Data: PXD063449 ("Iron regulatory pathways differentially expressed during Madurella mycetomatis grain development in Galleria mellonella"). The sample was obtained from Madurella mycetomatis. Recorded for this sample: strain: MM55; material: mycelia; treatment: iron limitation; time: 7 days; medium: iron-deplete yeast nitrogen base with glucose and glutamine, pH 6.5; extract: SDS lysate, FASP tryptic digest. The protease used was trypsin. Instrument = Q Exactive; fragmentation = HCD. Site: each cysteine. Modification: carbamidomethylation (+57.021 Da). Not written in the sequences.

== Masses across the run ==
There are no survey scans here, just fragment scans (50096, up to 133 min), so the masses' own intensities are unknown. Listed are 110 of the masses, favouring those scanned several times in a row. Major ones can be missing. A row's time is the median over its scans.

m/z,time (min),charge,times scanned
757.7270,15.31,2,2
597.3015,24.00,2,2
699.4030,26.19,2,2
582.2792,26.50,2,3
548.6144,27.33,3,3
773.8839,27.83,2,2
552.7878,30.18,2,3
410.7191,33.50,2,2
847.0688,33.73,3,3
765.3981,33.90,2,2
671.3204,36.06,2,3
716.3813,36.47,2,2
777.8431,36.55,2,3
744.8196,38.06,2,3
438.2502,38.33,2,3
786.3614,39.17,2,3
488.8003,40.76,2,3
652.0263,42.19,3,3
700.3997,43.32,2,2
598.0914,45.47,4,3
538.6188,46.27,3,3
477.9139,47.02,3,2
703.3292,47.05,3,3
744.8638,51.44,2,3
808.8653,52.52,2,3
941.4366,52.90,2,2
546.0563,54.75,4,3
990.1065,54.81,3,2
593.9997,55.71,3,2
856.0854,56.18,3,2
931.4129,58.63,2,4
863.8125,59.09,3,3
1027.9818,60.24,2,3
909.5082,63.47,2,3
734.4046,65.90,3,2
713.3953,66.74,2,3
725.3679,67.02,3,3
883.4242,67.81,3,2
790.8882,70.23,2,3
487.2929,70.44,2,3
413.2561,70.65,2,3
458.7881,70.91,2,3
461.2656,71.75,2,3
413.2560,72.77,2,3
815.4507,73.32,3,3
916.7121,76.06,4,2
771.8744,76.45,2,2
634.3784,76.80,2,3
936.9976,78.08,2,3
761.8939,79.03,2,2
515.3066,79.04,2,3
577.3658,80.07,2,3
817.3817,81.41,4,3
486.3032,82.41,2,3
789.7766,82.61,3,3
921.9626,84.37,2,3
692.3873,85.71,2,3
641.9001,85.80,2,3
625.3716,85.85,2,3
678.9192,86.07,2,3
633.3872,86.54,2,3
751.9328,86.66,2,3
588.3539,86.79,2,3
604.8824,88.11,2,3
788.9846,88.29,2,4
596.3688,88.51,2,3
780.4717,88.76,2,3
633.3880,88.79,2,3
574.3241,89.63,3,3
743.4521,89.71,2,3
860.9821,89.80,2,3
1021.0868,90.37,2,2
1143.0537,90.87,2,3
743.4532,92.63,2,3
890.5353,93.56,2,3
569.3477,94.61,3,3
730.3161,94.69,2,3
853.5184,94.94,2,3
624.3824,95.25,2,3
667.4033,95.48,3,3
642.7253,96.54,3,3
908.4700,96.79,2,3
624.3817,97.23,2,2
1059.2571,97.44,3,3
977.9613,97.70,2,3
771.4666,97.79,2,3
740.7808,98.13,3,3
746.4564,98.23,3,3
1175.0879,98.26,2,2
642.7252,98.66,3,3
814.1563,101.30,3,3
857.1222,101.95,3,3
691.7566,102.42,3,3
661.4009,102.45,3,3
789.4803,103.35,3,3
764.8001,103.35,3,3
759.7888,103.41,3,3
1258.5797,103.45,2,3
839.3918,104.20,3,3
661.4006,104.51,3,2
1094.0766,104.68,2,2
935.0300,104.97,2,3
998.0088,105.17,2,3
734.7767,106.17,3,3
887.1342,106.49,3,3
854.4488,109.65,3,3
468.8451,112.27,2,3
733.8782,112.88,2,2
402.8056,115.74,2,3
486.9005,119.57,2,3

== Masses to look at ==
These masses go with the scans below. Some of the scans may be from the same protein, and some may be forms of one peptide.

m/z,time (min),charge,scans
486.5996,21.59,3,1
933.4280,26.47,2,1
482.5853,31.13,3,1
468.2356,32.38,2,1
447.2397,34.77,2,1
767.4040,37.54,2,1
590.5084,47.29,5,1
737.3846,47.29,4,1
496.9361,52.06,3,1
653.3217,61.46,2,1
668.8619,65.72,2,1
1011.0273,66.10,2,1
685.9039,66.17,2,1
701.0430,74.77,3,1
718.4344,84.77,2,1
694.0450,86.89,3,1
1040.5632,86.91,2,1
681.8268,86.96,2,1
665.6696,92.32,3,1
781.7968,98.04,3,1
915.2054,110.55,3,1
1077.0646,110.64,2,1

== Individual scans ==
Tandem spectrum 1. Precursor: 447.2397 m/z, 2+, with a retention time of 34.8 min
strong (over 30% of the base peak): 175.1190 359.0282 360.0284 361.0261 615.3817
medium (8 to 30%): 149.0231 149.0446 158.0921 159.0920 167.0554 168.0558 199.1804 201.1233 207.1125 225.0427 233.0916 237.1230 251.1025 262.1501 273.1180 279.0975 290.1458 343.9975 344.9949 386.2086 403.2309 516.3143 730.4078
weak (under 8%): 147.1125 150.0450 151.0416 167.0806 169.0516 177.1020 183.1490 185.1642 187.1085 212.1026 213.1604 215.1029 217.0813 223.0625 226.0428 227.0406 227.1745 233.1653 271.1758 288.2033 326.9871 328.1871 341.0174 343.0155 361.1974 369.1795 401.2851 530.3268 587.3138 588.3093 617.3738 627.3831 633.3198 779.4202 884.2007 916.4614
Top hit: YDVLIDR, probability 99%
Source protein: Cullin-associated NEDD8-dissociated protein 1, C-terminal part (MMYC01_205763, A0A175W2L0)
Matched peaks:
- 175.12: y1
- 615.38: y5
- 516.31: y4
- 730.41: y6
- 279.10: b2
- 251.10: a2
- 403.23: y3
- 273.12: y2-NH3
- 158.09: y1-NH3
- 290.15: y2
- 328.19: DVL internal

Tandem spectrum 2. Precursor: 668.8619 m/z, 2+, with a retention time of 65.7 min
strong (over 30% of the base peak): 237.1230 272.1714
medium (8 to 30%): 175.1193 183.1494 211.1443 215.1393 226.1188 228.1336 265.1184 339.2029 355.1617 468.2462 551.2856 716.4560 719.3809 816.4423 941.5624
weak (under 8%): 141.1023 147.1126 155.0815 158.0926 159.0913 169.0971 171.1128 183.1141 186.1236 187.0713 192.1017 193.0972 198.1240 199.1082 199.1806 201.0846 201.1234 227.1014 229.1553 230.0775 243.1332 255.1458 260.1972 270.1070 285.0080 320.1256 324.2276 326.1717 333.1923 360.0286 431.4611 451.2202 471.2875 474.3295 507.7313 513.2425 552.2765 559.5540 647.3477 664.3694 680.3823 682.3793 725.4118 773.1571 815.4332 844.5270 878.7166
Top hit: TYMPQLETLLK, probability 99%
Source protein: Cullin-associated NEDD8-dissociated protein 1, C-terminal part (MMYC01_205763, A0A175W2L0)
Matched peaks:
- 237.12: a2
- 265.12: b2
- 941.56: y8
- 339.20: PQL internal
- 468.25: PQLE internal
- 716.46: y6
- 474.33: y4
- 260.20: y2
- 147.11: y1
- 471.29: y8++
- 682.38: PQLETL internal

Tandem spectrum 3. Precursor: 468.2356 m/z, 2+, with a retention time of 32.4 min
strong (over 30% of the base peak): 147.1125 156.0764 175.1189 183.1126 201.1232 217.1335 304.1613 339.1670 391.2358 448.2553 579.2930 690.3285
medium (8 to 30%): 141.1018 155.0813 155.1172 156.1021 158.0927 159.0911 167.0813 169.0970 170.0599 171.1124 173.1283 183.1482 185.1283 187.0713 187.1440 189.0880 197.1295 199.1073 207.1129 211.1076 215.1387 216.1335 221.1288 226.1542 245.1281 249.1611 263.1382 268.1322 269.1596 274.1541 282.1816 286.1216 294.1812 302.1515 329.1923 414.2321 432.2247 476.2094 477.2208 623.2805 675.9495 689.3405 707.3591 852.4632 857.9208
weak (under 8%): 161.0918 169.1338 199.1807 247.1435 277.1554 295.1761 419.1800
Top hit: EVQMGPFK, probability 98%
Source protein: Cullin-associated NEDD8-dissociated protein 1, C-terminal part (MMYC01_205763, A0A175W2L0)
Matched peaks:
- 448.26: y4
- 201.12: a2
- 147.11: y1
- 579.29: y5
- 391.24: y3
- 690.33: y6-NH3
- 339.17: b3-H2O
- 294.18: y2
- 211.11: b2-H2O
- 286.12: MGP internal
- 302.15: GPF internal
- 707.36: y6
- 277.16: y2-NH3

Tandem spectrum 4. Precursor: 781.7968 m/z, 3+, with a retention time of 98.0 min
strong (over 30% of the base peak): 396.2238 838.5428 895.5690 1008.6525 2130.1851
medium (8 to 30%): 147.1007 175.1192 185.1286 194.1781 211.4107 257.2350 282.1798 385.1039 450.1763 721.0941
Top hit: ALIPAINTNDAQLLGPGLLVLAR, probability 60%
Source protein: Cullin-associated NEDD8-dissociated protein 1, C-terminal part (MMYC01_205763, A0A175W2L0), if the peptide is right
Matched peaks:
- 895.57: y9
- 838.54: y8
- 1008.65: y10
- 396.22: PAIN internal
- 185.13: b2
- 282.18: IPA internal
- 175.12: y1

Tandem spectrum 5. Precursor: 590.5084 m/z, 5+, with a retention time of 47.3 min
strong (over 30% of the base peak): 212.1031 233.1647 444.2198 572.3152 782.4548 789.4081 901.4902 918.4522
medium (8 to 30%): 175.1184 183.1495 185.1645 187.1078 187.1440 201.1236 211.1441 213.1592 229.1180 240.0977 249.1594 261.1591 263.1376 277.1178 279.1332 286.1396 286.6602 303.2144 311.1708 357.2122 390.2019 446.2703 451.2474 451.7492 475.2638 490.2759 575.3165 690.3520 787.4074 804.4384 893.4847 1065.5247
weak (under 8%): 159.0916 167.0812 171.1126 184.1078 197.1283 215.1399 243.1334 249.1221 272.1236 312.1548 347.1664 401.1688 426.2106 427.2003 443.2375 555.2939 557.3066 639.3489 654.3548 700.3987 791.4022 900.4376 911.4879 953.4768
Top hit: IGDVEQESEEHKLVLDTLEPLPGDRK as its M+2 isotope, probability 90%
Source protein: Prefoldin subunit 2 (MMYC01_207435, A0A175VTX0)
Matched peaks:
- 572.32: y5
- 782.45: y7
- 286.66: y5++
- 475.26: y4
- 286.14: b3
- 303.21: y2
- 893.48: y8-H2O
- 272.12: GDV internal
- 159.09: y4+++
- 555.29: y5-NH3
- 171.11: b2
- 401.17: GDVE internal
- 911.49: y8
- 426.21: PGDR internal

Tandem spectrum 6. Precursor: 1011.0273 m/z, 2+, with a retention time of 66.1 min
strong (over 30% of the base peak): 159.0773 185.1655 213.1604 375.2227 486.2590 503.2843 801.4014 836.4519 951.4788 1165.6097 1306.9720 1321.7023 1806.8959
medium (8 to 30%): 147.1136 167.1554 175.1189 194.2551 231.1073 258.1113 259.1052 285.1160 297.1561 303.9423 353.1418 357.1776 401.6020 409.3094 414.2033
Top hit: LVASGNSAGVTLDSFVQEVK, probability 90%
Source protein: Cullin-associated NEDD8-dissociated protein 1, C-terminal part (MMYC01_205763, A0A175W2L0)
Matched peaks:
- 185.17: a2
- 213.16: b2
- 951.48: y8
- 1165.61: y10
- 503.28: y4
- 836.45: y7
- 1321.70: y12
- 375.22: y3
- 486.26: y4-NH3
- 159.08: AS internal
- 258.11: QE internal
- 259.11: SGN internal
- 357.18: VQE internal
- 147.11: y1

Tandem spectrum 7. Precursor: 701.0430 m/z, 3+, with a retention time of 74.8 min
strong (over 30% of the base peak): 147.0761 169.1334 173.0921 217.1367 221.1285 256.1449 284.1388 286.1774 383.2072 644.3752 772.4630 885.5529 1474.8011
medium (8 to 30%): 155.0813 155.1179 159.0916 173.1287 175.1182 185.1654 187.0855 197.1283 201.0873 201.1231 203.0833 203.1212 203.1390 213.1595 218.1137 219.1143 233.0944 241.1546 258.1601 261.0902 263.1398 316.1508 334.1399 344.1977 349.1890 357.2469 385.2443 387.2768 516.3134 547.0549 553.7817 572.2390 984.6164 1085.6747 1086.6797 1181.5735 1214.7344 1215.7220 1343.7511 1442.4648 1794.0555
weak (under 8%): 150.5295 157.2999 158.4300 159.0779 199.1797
Top hit: LMPWVMEETVIKQELVR, probability 99%
Source protein: Cullin-associated NEDD8-dissociated protein 1, C-terminal part (MMYC01_205763, A0A175W2L0)
Matched peaks:
- 772.46: y6
- 885.55: y7
- 644.38: y5
- 1474.80: y12
- 217.14: a2
- 383.21: PWV internal
- 159.09: imm W
- 1343.75: y11
- 516.31: y4
- 175.12: y1
- 984.62: y8
- 1214.73: y10
- 1086.68: y9 isotope
- 1085.67: y9
- 387.28: y3

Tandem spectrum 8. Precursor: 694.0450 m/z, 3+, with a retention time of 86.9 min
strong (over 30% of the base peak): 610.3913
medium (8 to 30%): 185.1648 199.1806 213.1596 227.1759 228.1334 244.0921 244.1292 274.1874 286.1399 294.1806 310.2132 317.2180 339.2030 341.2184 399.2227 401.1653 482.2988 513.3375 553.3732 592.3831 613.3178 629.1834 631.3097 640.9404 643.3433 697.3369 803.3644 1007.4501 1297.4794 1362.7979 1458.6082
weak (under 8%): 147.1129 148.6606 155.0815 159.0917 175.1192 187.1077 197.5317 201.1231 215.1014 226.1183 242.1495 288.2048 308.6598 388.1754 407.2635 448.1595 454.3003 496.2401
Top hit: LLMDGLLQDVGAAGDPPVLGK as its M+1 isotope, probability 90%
Source protein: Cullin-associated NEDD8-dissociated protein 1, C-terminal part (MMYC01_205763, A0A175W2L0)
Matched peaks:
- 610.39: y6
- 199.18: a2
- 227.18: b2
- 228.13: VGA internal
- 399.22: DGLL internal
- 294.18: PPV internal
- 244.09: AGD internal
- 513.34: y5
- 643.34: b6
- 286.14: DGL internal
- 310.21: PVL internal
- 317.22: y3
- 187.11: y2-NH3
- 407.26: PPVL internal
- 147.11: y1

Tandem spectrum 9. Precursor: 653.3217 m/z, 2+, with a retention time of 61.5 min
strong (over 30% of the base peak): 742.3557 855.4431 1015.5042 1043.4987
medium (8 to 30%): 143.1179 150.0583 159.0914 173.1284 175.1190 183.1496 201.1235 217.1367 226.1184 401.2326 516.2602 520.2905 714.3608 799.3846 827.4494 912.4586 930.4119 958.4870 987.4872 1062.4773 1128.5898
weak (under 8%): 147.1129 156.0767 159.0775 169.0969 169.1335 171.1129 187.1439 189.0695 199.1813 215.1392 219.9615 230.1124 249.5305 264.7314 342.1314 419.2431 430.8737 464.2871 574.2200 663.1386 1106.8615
Top hit: no reliable match

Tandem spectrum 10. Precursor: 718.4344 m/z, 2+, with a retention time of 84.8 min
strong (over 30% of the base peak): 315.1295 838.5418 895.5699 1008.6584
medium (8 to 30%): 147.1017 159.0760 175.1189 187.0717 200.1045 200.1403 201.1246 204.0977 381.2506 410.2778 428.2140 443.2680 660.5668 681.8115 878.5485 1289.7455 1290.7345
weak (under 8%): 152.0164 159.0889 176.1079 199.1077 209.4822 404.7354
Top hit: DAQLLGPGLLVLAR, probability 90%
Source protein: Cullin-associated NEDD8-dissociated protein 1, C-terminal part (MMYC01_205763, A0A175W2L0)
Matched peaks:
- 895.57: y9
- 1008.66: y10
- 315.13: b3
- 838.54: y8
- 159.08: a2
- 187.07: b2
- 428.21: b4
- 381.25: LLGP internal
- 878.55: y9-NH3
- 175.12: y1
- 200.10: AQ internal

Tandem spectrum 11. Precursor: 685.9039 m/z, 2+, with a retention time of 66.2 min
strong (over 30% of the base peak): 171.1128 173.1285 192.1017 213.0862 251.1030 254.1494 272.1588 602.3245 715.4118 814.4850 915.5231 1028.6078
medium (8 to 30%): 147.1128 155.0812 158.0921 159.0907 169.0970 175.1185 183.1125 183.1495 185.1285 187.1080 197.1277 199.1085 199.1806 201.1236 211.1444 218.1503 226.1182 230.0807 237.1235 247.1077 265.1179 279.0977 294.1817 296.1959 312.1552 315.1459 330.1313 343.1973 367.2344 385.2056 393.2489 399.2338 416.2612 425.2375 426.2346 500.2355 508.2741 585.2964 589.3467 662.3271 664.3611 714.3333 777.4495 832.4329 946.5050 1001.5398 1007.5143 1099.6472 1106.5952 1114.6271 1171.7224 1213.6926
Top hit: ASLALTVIGEAGLR, probability 99%
Source protein: Cullin-associated NEDD8-dissociated protein 1, C-terminal part (MMYC01_205763, A0A175W2L0)
Matched peaks:
- 915.52: y9
- 715.41: y7
- 254.15: b3-H2O
- 602.32: y6
- 1028.61: y10
- 272.16: b3
- 416.26: y4
- 343.20: b4
- 175.12: y1
- 1099.65: y11
- 399.23: y4-NH3
- 158.09: y1-NH3
- 585.30: y6-NH3
Looks chimeric with: YTVDDLGVDVFK (2+), giving y1 147.11, b2 265.12, y2 294.18, y3 393.25, y4 508.27, y6 664.36, y7 777.45

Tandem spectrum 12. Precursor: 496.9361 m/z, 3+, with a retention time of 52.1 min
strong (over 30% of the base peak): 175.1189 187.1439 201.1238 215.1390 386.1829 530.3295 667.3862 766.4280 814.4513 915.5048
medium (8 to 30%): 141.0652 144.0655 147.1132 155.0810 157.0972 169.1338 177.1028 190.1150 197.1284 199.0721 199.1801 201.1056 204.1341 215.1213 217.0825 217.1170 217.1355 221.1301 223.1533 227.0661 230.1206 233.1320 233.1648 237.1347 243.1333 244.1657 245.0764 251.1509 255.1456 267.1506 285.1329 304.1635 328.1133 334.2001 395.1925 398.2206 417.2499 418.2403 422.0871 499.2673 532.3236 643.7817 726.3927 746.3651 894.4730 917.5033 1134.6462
Top hit: LEDTITFHLIER as its M+2 isotope, probability 99%
Source protein: Chorismate mutase (MMYC01_200144, A0A150ASH4)
Matched peaks:
- 915.50: y7
- 175.12: y1
- 667.39: y5
- 215.14: a2
- 814.45: y6
- 530.33: y4
- 386.18: TFH internal
- 417.25: y3
- 243.13: b2
- 334.20: y5++
- 499.27: ITFH internal
- 398.22: FHL internal
- 304.16: y2

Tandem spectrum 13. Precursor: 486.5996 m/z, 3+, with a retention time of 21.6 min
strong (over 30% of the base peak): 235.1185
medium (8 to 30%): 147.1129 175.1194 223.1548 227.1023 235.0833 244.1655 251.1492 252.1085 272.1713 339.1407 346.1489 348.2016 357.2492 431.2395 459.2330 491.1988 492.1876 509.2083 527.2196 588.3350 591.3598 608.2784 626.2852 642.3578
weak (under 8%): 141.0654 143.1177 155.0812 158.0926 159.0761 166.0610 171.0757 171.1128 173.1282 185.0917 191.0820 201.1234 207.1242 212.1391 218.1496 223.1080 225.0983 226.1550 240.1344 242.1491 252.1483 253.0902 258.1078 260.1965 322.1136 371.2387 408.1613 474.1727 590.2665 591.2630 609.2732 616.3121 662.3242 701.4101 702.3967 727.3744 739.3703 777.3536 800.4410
Top hit: NHSSTVLQPHLPK, probability 99%
Source protein: Cullin-associated NEDD8-dissociated protein 1, C-terminal part (MMYC01_205763, A0A175W2L0)
Matched peaks:
- 252.11: b2
- 509.21: b5-H2O
- 235.08: b2-NH3
- 244.17: y2
- 348.20: PHL internal
- 608.28: b6-H2O
- 591.36: y5
- 626.29: b6
- 147.11: y1
- 527.22: b5
- 357.25: y3
- 339.14: b3
- 226.16: y2-H2O
- 739.37: b7
- 702.40: y6-NH3
- 322.11: b3-NH3
- 408.16: b4-H2O

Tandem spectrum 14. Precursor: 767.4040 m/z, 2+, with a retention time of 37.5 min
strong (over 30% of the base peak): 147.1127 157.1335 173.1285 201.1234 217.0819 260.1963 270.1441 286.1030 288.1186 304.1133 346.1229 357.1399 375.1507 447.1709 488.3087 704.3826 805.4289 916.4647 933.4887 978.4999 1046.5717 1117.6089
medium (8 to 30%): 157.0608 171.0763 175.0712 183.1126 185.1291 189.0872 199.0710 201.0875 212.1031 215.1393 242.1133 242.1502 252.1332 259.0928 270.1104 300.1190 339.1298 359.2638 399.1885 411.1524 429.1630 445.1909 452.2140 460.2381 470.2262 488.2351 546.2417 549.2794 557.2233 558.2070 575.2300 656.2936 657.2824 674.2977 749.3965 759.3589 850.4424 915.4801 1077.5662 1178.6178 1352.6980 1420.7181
Top hit: ISSEAIQTSEEVIK, probability 99%
Source protein: Cullin-associated NEDD8-dissociated protein 1, C-terminal part (MMYC01_205763, A0A175W2L0)
Matched peaks:
- 375.15: SSEA internal
- 805.43: y7
- 288.12: SEA internal
- 916.46: y8-NH3
- 933.49: y8
- 1046.57: y9
- 286.10: SSE-H2O internal
- 704.38: y6
- 201.12: b2
- 1117.61: y10
- 346.12: SEE internal
- 260.20: y2
- 488.31: y4
- 270.14: b3-H2O
- 304.11: SSE internal
- 173.13: a2
- 447.17: TSEE internal
- 147.11: y1
- 183.11: b2-H2O
- 488.24: b5
- 359.26: y3
- 915.48: y8-H2O
- 270.11: SEA-H2O internal
- 445.19: SEEV internal
- 460.24: a5
- 470.23: b5-H2O
- 399.19: b4-H2O
- 1420.72: y13

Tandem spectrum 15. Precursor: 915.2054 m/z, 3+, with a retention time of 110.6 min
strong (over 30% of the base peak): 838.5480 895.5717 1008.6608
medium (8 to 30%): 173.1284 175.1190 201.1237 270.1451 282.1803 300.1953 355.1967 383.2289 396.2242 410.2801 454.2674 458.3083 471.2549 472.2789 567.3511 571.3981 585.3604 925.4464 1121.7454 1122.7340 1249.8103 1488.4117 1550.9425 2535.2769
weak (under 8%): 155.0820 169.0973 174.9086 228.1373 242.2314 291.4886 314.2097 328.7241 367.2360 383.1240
Against scan 10, the neutral mass is about 1307.74 Da heavier. The peaks in common include scan 10's y1, y8, y9 and y10.
Top hit: SIVTALIPAINTNDAQLLGPGLLVLAR, probability 90%
Source protein: Cullin-associated NEDD8-dissociated protein 1, C-terminal part (MMYC01_205763, A0A175W2L0)
Matched peaks:
- 895.57: y9
- 838.55: y8
- 1008.66: y10
- 454.27: b5-H2O
- 1121.75: y11
- 201.12: b2
- 567.35: b6-H2O
- 472.28: b5
- 175.12: y1
- 585.36: b6
- 1249.81: y12
- 571.40: y5
- 300.20: b3
- 383.23: b4-H2O
- 458.31: y4
- 282.18: b3-H2O
- 396.22: PAIN internal
- 173.13: a2
- 314.21: IVT internal
- 169.10: PA internal
- 228.14: IN internal
- 155.08: GP internal

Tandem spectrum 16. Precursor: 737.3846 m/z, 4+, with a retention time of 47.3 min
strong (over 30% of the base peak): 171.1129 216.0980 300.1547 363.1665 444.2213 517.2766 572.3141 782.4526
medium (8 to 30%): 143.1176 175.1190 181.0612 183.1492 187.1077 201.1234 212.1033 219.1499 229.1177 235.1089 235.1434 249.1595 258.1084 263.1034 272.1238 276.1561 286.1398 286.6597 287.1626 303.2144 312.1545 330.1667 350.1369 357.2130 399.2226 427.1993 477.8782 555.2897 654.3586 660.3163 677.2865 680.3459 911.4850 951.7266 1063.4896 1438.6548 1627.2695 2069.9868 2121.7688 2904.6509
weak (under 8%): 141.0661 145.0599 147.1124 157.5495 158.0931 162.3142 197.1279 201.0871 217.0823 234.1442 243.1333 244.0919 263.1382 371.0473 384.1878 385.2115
Top hit: IGDVEQESEEHKLVLDTLEPLPGDRK, probability 90%
Source protein: Prefoldin subunit 2 (MMYC01_207435, A0A175VTX0)
Matched peaks:
- 572.31: y5
- 782.45: y7
- 171.11: b2
- 286.14: b3
- 303.21: y2
- 911.49: y8
- 143.12: a2
- 357.21: a4
- 555.29: y5-NH3
- 272.12: GDV internal
- 312.15: LDT-H2O internal
- 286.66: y5++
- 330.17: LDT internal
- 385.21: b4
- 147.11: y1

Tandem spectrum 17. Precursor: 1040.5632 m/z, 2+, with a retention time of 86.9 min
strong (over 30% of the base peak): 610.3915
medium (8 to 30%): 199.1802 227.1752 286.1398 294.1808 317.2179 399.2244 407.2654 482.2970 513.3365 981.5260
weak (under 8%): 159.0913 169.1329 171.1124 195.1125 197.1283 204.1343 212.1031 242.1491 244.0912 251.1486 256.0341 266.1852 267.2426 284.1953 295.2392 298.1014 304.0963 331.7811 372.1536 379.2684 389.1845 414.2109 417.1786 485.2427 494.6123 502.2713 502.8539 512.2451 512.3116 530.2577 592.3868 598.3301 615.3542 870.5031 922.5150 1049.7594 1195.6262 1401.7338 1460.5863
Top hit: LLMDGLLQDVGAAGDPPVLGK as its M+1 isotope, probability 90%
Source protein: Cullin-associated NEDD8-dissociated protein 1, C-terminal part (MMYC01_205763, A0A175W2L0)
Matched peaks:
- 610.39: y6
- 286.14: DGL internal
- 294.18: PPV internal
- 407.27: PPVL internal
- 317.22: y3
- 227.18: b2
- 513.34: y5
- 399.22: DGLL internal
- 981.53: y11
- 199.18: a2
- 204.13: y2
- 304.10: MDG internal
- 598.33: y13++
- 169.13: PV-CO internal
- 284.20: GLL internal
- 502.27: a5
- 1195.63: y13
- 242.15: LQ internal
- 512.25: b5-H2O
- 417.18: LMDG internal
- 197.13: PV internal
- 530.26: b5
- 195.11: PP internal
- 244.09: QD internal
- 171.11: GL internal

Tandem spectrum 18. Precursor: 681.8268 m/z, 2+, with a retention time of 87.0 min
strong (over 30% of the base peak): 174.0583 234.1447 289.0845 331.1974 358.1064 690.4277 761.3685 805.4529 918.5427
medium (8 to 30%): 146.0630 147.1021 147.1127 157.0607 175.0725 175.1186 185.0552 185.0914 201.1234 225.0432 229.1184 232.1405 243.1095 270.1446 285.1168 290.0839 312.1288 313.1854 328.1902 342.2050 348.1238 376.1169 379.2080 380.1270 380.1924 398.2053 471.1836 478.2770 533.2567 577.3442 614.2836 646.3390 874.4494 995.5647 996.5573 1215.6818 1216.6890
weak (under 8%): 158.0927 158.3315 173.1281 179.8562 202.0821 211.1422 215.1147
Top hit: [+42.0106]-MDSLIDLSDPSK, probability 99%
Source protein: Chorismate mutase (MMYC01_200144, A0A150ASH4)
Matched peaks:
- 331.20: y3
- 358.11: b3-H2O
- 174.06: b1
- 289.08: b2
- 761.37: y7
- 234.14: y2
- 646.34: y6
- 229.12: ID internal
- 874.45: y8
- 376.12: b3
- 146.06: a1
- 348.12: a3
- 533.26: y5
- 201.12: SL internal
- 147.11: y1
- 313.19: y3-H2O
- 342.21: LID internal
- 185.09: PS internal
- 173.13: SL-CO internal

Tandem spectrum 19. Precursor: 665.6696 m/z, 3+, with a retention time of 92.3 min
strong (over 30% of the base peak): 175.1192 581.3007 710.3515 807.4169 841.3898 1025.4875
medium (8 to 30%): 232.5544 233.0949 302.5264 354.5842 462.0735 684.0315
Top hit: KTAYETLYALMETAFSR, probability 90%
Source protein: Cullin-associated NEDD8-dissociated protein 1, C-terminal part (MMYC01_205763, A0A175W2L0)
Matched peaks:
- 841.39: y7
- 710.35: y6
- 581.30: y5
- 807.42: b7
- 175.12: y1

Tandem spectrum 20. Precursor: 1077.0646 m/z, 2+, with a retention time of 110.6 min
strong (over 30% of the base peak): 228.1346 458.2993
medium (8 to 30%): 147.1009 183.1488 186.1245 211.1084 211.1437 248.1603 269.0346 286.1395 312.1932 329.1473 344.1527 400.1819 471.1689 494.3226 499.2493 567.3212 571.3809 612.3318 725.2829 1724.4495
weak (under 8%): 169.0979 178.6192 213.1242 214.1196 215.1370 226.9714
Top hit: INVDAVVSMYEDFVIPLTK, probability 90%
Source protein: Chorismate mutase (MMYC01_200144, A0A150ASH4)
Matched peaks:
- 458.30: y4
- 228.13: b2
- 248.16: y2
- 400.18: NVDA internal
- 286.14: VDA internal
- 211.14: IP internal
- 183.15: IP-CO internal
- 571.38: y5
- 329.15: NVD internal
- 612.33: b6
- 312.19: PLT internal
- 186.12: NV-CO internal
- 211.11: b2-NH3
- 214.12: NV internal
- 215.14: LT internal

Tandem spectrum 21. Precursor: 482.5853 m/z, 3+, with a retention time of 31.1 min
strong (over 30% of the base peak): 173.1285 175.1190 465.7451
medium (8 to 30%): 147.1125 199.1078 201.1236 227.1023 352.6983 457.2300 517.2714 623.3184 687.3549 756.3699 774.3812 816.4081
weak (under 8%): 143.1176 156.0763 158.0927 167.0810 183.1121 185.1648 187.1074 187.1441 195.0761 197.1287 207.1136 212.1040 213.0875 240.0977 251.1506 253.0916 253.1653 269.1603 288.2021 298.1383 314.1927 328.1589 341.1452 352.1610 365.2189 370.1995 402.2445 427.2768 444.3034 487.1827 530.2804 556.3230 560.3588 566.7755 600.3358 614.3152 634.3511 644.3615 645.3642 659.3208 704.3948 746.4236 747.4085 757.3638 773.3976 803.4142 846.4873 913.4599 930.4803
Top hit: TVLSDPEMEIRR, probability 99%
Source protein: Cullin-associated NEDD8-dissociated protein 1, C-terminal part (MMYC01_205763, A0A175W2L0)
Matched peaks:
- 173.13: a2
- 465.75: y7++
- 175.12: y1
- 201.12: b2
- 687.35: y5-NH3
- 227.10: PE internal
- 199.11: PE-CO internal
- 816.41: y6-NH3
- 756.37: PEMEIR internal
- 623.32: y10++
- 352.70: y5++
- 457.23: y7-NH3++
- 913.46: y7-NH3
- 556.32: y4-NH3
- 930.48: y7
- 427.28: y3-NH3
- 704.39: y5
- 487.18: PEME internal
- 183.11: b2-H2O
- 158.09: y1-NH3
- 444.30: y3
- 614.32: y10-H2O++
- 566.78: y9++
- 314.19: y2-NH3
- 213.09: DP internal

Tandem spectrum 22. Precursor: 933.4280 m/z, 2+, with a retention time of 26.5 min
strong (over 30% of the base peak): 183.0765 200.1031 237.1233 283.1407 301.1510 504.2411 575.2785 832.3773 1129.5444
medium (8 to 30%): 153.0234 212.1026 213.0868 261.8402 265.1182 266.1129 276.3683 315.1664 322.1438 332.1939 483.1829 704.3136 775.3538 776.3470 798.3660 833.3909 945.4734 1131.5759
Top hit: AQTYGTDPSLGAEAGDQGK, probability 99%
Source protein: Chorismate mutase (MMYC01_200144, A0A150ASH4)
Matched peaks:
- 1129.54: y12
- 832.38: y9
- 200.10: b2
- 237.12: TY-CO internal
- 575.28: y6
- 283.14: b3-H2O
- 504.24: y5
- 183.08: b2-NH3
- 301.15: b3
- 315.17: y3-NH3
- 945.47: y10
- 775.35: y8
- 265.12: TY internal
- 704.31: y7
- 332.19: y3
- 213.09: DP internal

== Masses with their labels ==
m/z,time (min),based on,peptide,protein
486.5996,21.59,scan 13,NHSSTVLQPHLPK,"Cullin-associated NEDD8-dissociated protein 1, C-terminal part (A0A175W2L0)"
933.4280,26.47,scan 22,AQTYGTDPSLGAEAGDQGK,Chorismate mutase (A0A150ASH4)
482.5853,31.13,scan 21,TVLSDPEMEIRR,"Cullin-associated NEDD8-dissociated protein 1, C-terminal part (A0A175W2L0)"
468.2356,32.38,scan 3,EVQMGPFK,"Cullin-associated NEDD8-dissociated protein 1, C-terminal part (A0A175W2L0)"
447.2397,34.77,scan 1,YDVLIDR,"Cullin-associated NEDD8-dissociated protein 1, C-terminal part (A0A175W2L0)"
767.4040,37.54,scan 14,ISSEAIQTSEEVIK,"Cullin-associated NEDD8-dissociated protein 1, C-terminal part (A0A175W2L0)"
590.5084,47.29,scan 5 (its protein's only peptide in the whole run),IGDVEQESEEHKLVLDTLEPLPGDRK as its M+2 isotope,Prefoldin subunit 2 (A0A175VTX0) (rests on one peptide)
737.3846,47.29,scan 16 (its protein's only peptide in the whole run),IGDVEQESEEHKLVLDTLEPLPGDRK,Prefoldin subunit 2 (A0A175VTX0) (rests on one peptide)
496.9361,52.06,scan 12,LEDTITFHLIER as its M+2 isotope,Chorismate mutase (A0A150ASH4)
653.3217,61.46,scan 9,not assigned,-
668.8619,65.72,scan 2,TYMPQLETLLK,"Cullin-associated NEDD8-dissociated protein 1, C-terminal part (A0A175W2L0)"
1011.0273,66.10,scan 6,LVASGNSAGVTLDSFVQEVK,"Cullin-associated NEDD8-dissociated protein 1, C-terminal part (A0A175W2L0)"
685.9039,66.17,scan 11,ASLALTVIGEAGLR,"Cullin-associated NEDD8-dissociated protein 1, C-terminal part (A0A175W2L0)"
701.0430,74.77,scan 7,LMPWVMEETVIKQELVR,"Cullin-associated NEDD8-dissociated protein 1, C-terminal part (A0A175W2L0)"
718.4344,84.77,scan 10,DAQLLGPGLLVLAR,"Cullin-associated NEDD8-dissociated protein 1, C-terminal part (A0A175W2L0)"
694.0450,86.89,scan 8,LLMDGLLQDVGAAGDPPVLGK as its M+1 isotope,"Cullin-associated NEDD8-dissociated protein 1, C-terminal part (A0A175W2L0)"
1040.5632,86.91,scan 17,LLMDGLLQDVGAAGDPPVLGK as its M+1 isotope,"Cullin-associated NEDD8-dissociated protein 1, C-terminal part (A0A175W2L0)"
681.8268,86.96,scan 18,[+42.0106]-MDSLIDLSDPSK,Chorismate mutase (A0A150ASH4)
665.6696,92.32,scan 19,KTAYETLYALMETAFSR,"Cullin-associated NEDD8-dissociated protein 1, C-terminal part (A0A175W2L0)"
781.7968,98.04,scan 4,ALIPAINTNDAQLLGPGLLVLAR (uncertain),"Cullin-associated NEDD8-dissociated protein 1, C-terminal part (A0A175W2L0), if the peptide is right"
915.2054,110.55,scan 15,SIVTALIPAINTNDAQLLGPGLLVLAR,"Cullin-associated NEDD8-dissociated protein 1, C-terminal part (A0A175W2L0)"
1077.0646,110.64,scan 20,INVDAVVSMYEDFVIPLTK,Chorismate mutase (A0A150ASH4)

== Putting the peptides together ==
- Scans 1, 2, 3, 6, 7, 8, 10, 11, 13, 14, 15, 17, 19 and 21: 13 peptides of Cullin-associated NEDD8-dissociated protein 1, C-terminal part (MMYC01_205763, A0A175W2L0). These scans cover residues 622-634, 650-663, 685-691, 818-844, 893-913, 919-938, 947-960, 1076-1086, 1125-1136, 1160-1184 and 1195-1211 of its 1345 residues. Scan 4 may belong here too.
- Scans 12, 18, 20 and 22: 4 peptides of Chorismate mutase (MMYC01_200144, A0A150ASH4). These scans cover residues 1-12, 26-37 and 214-251 of its 266 residues.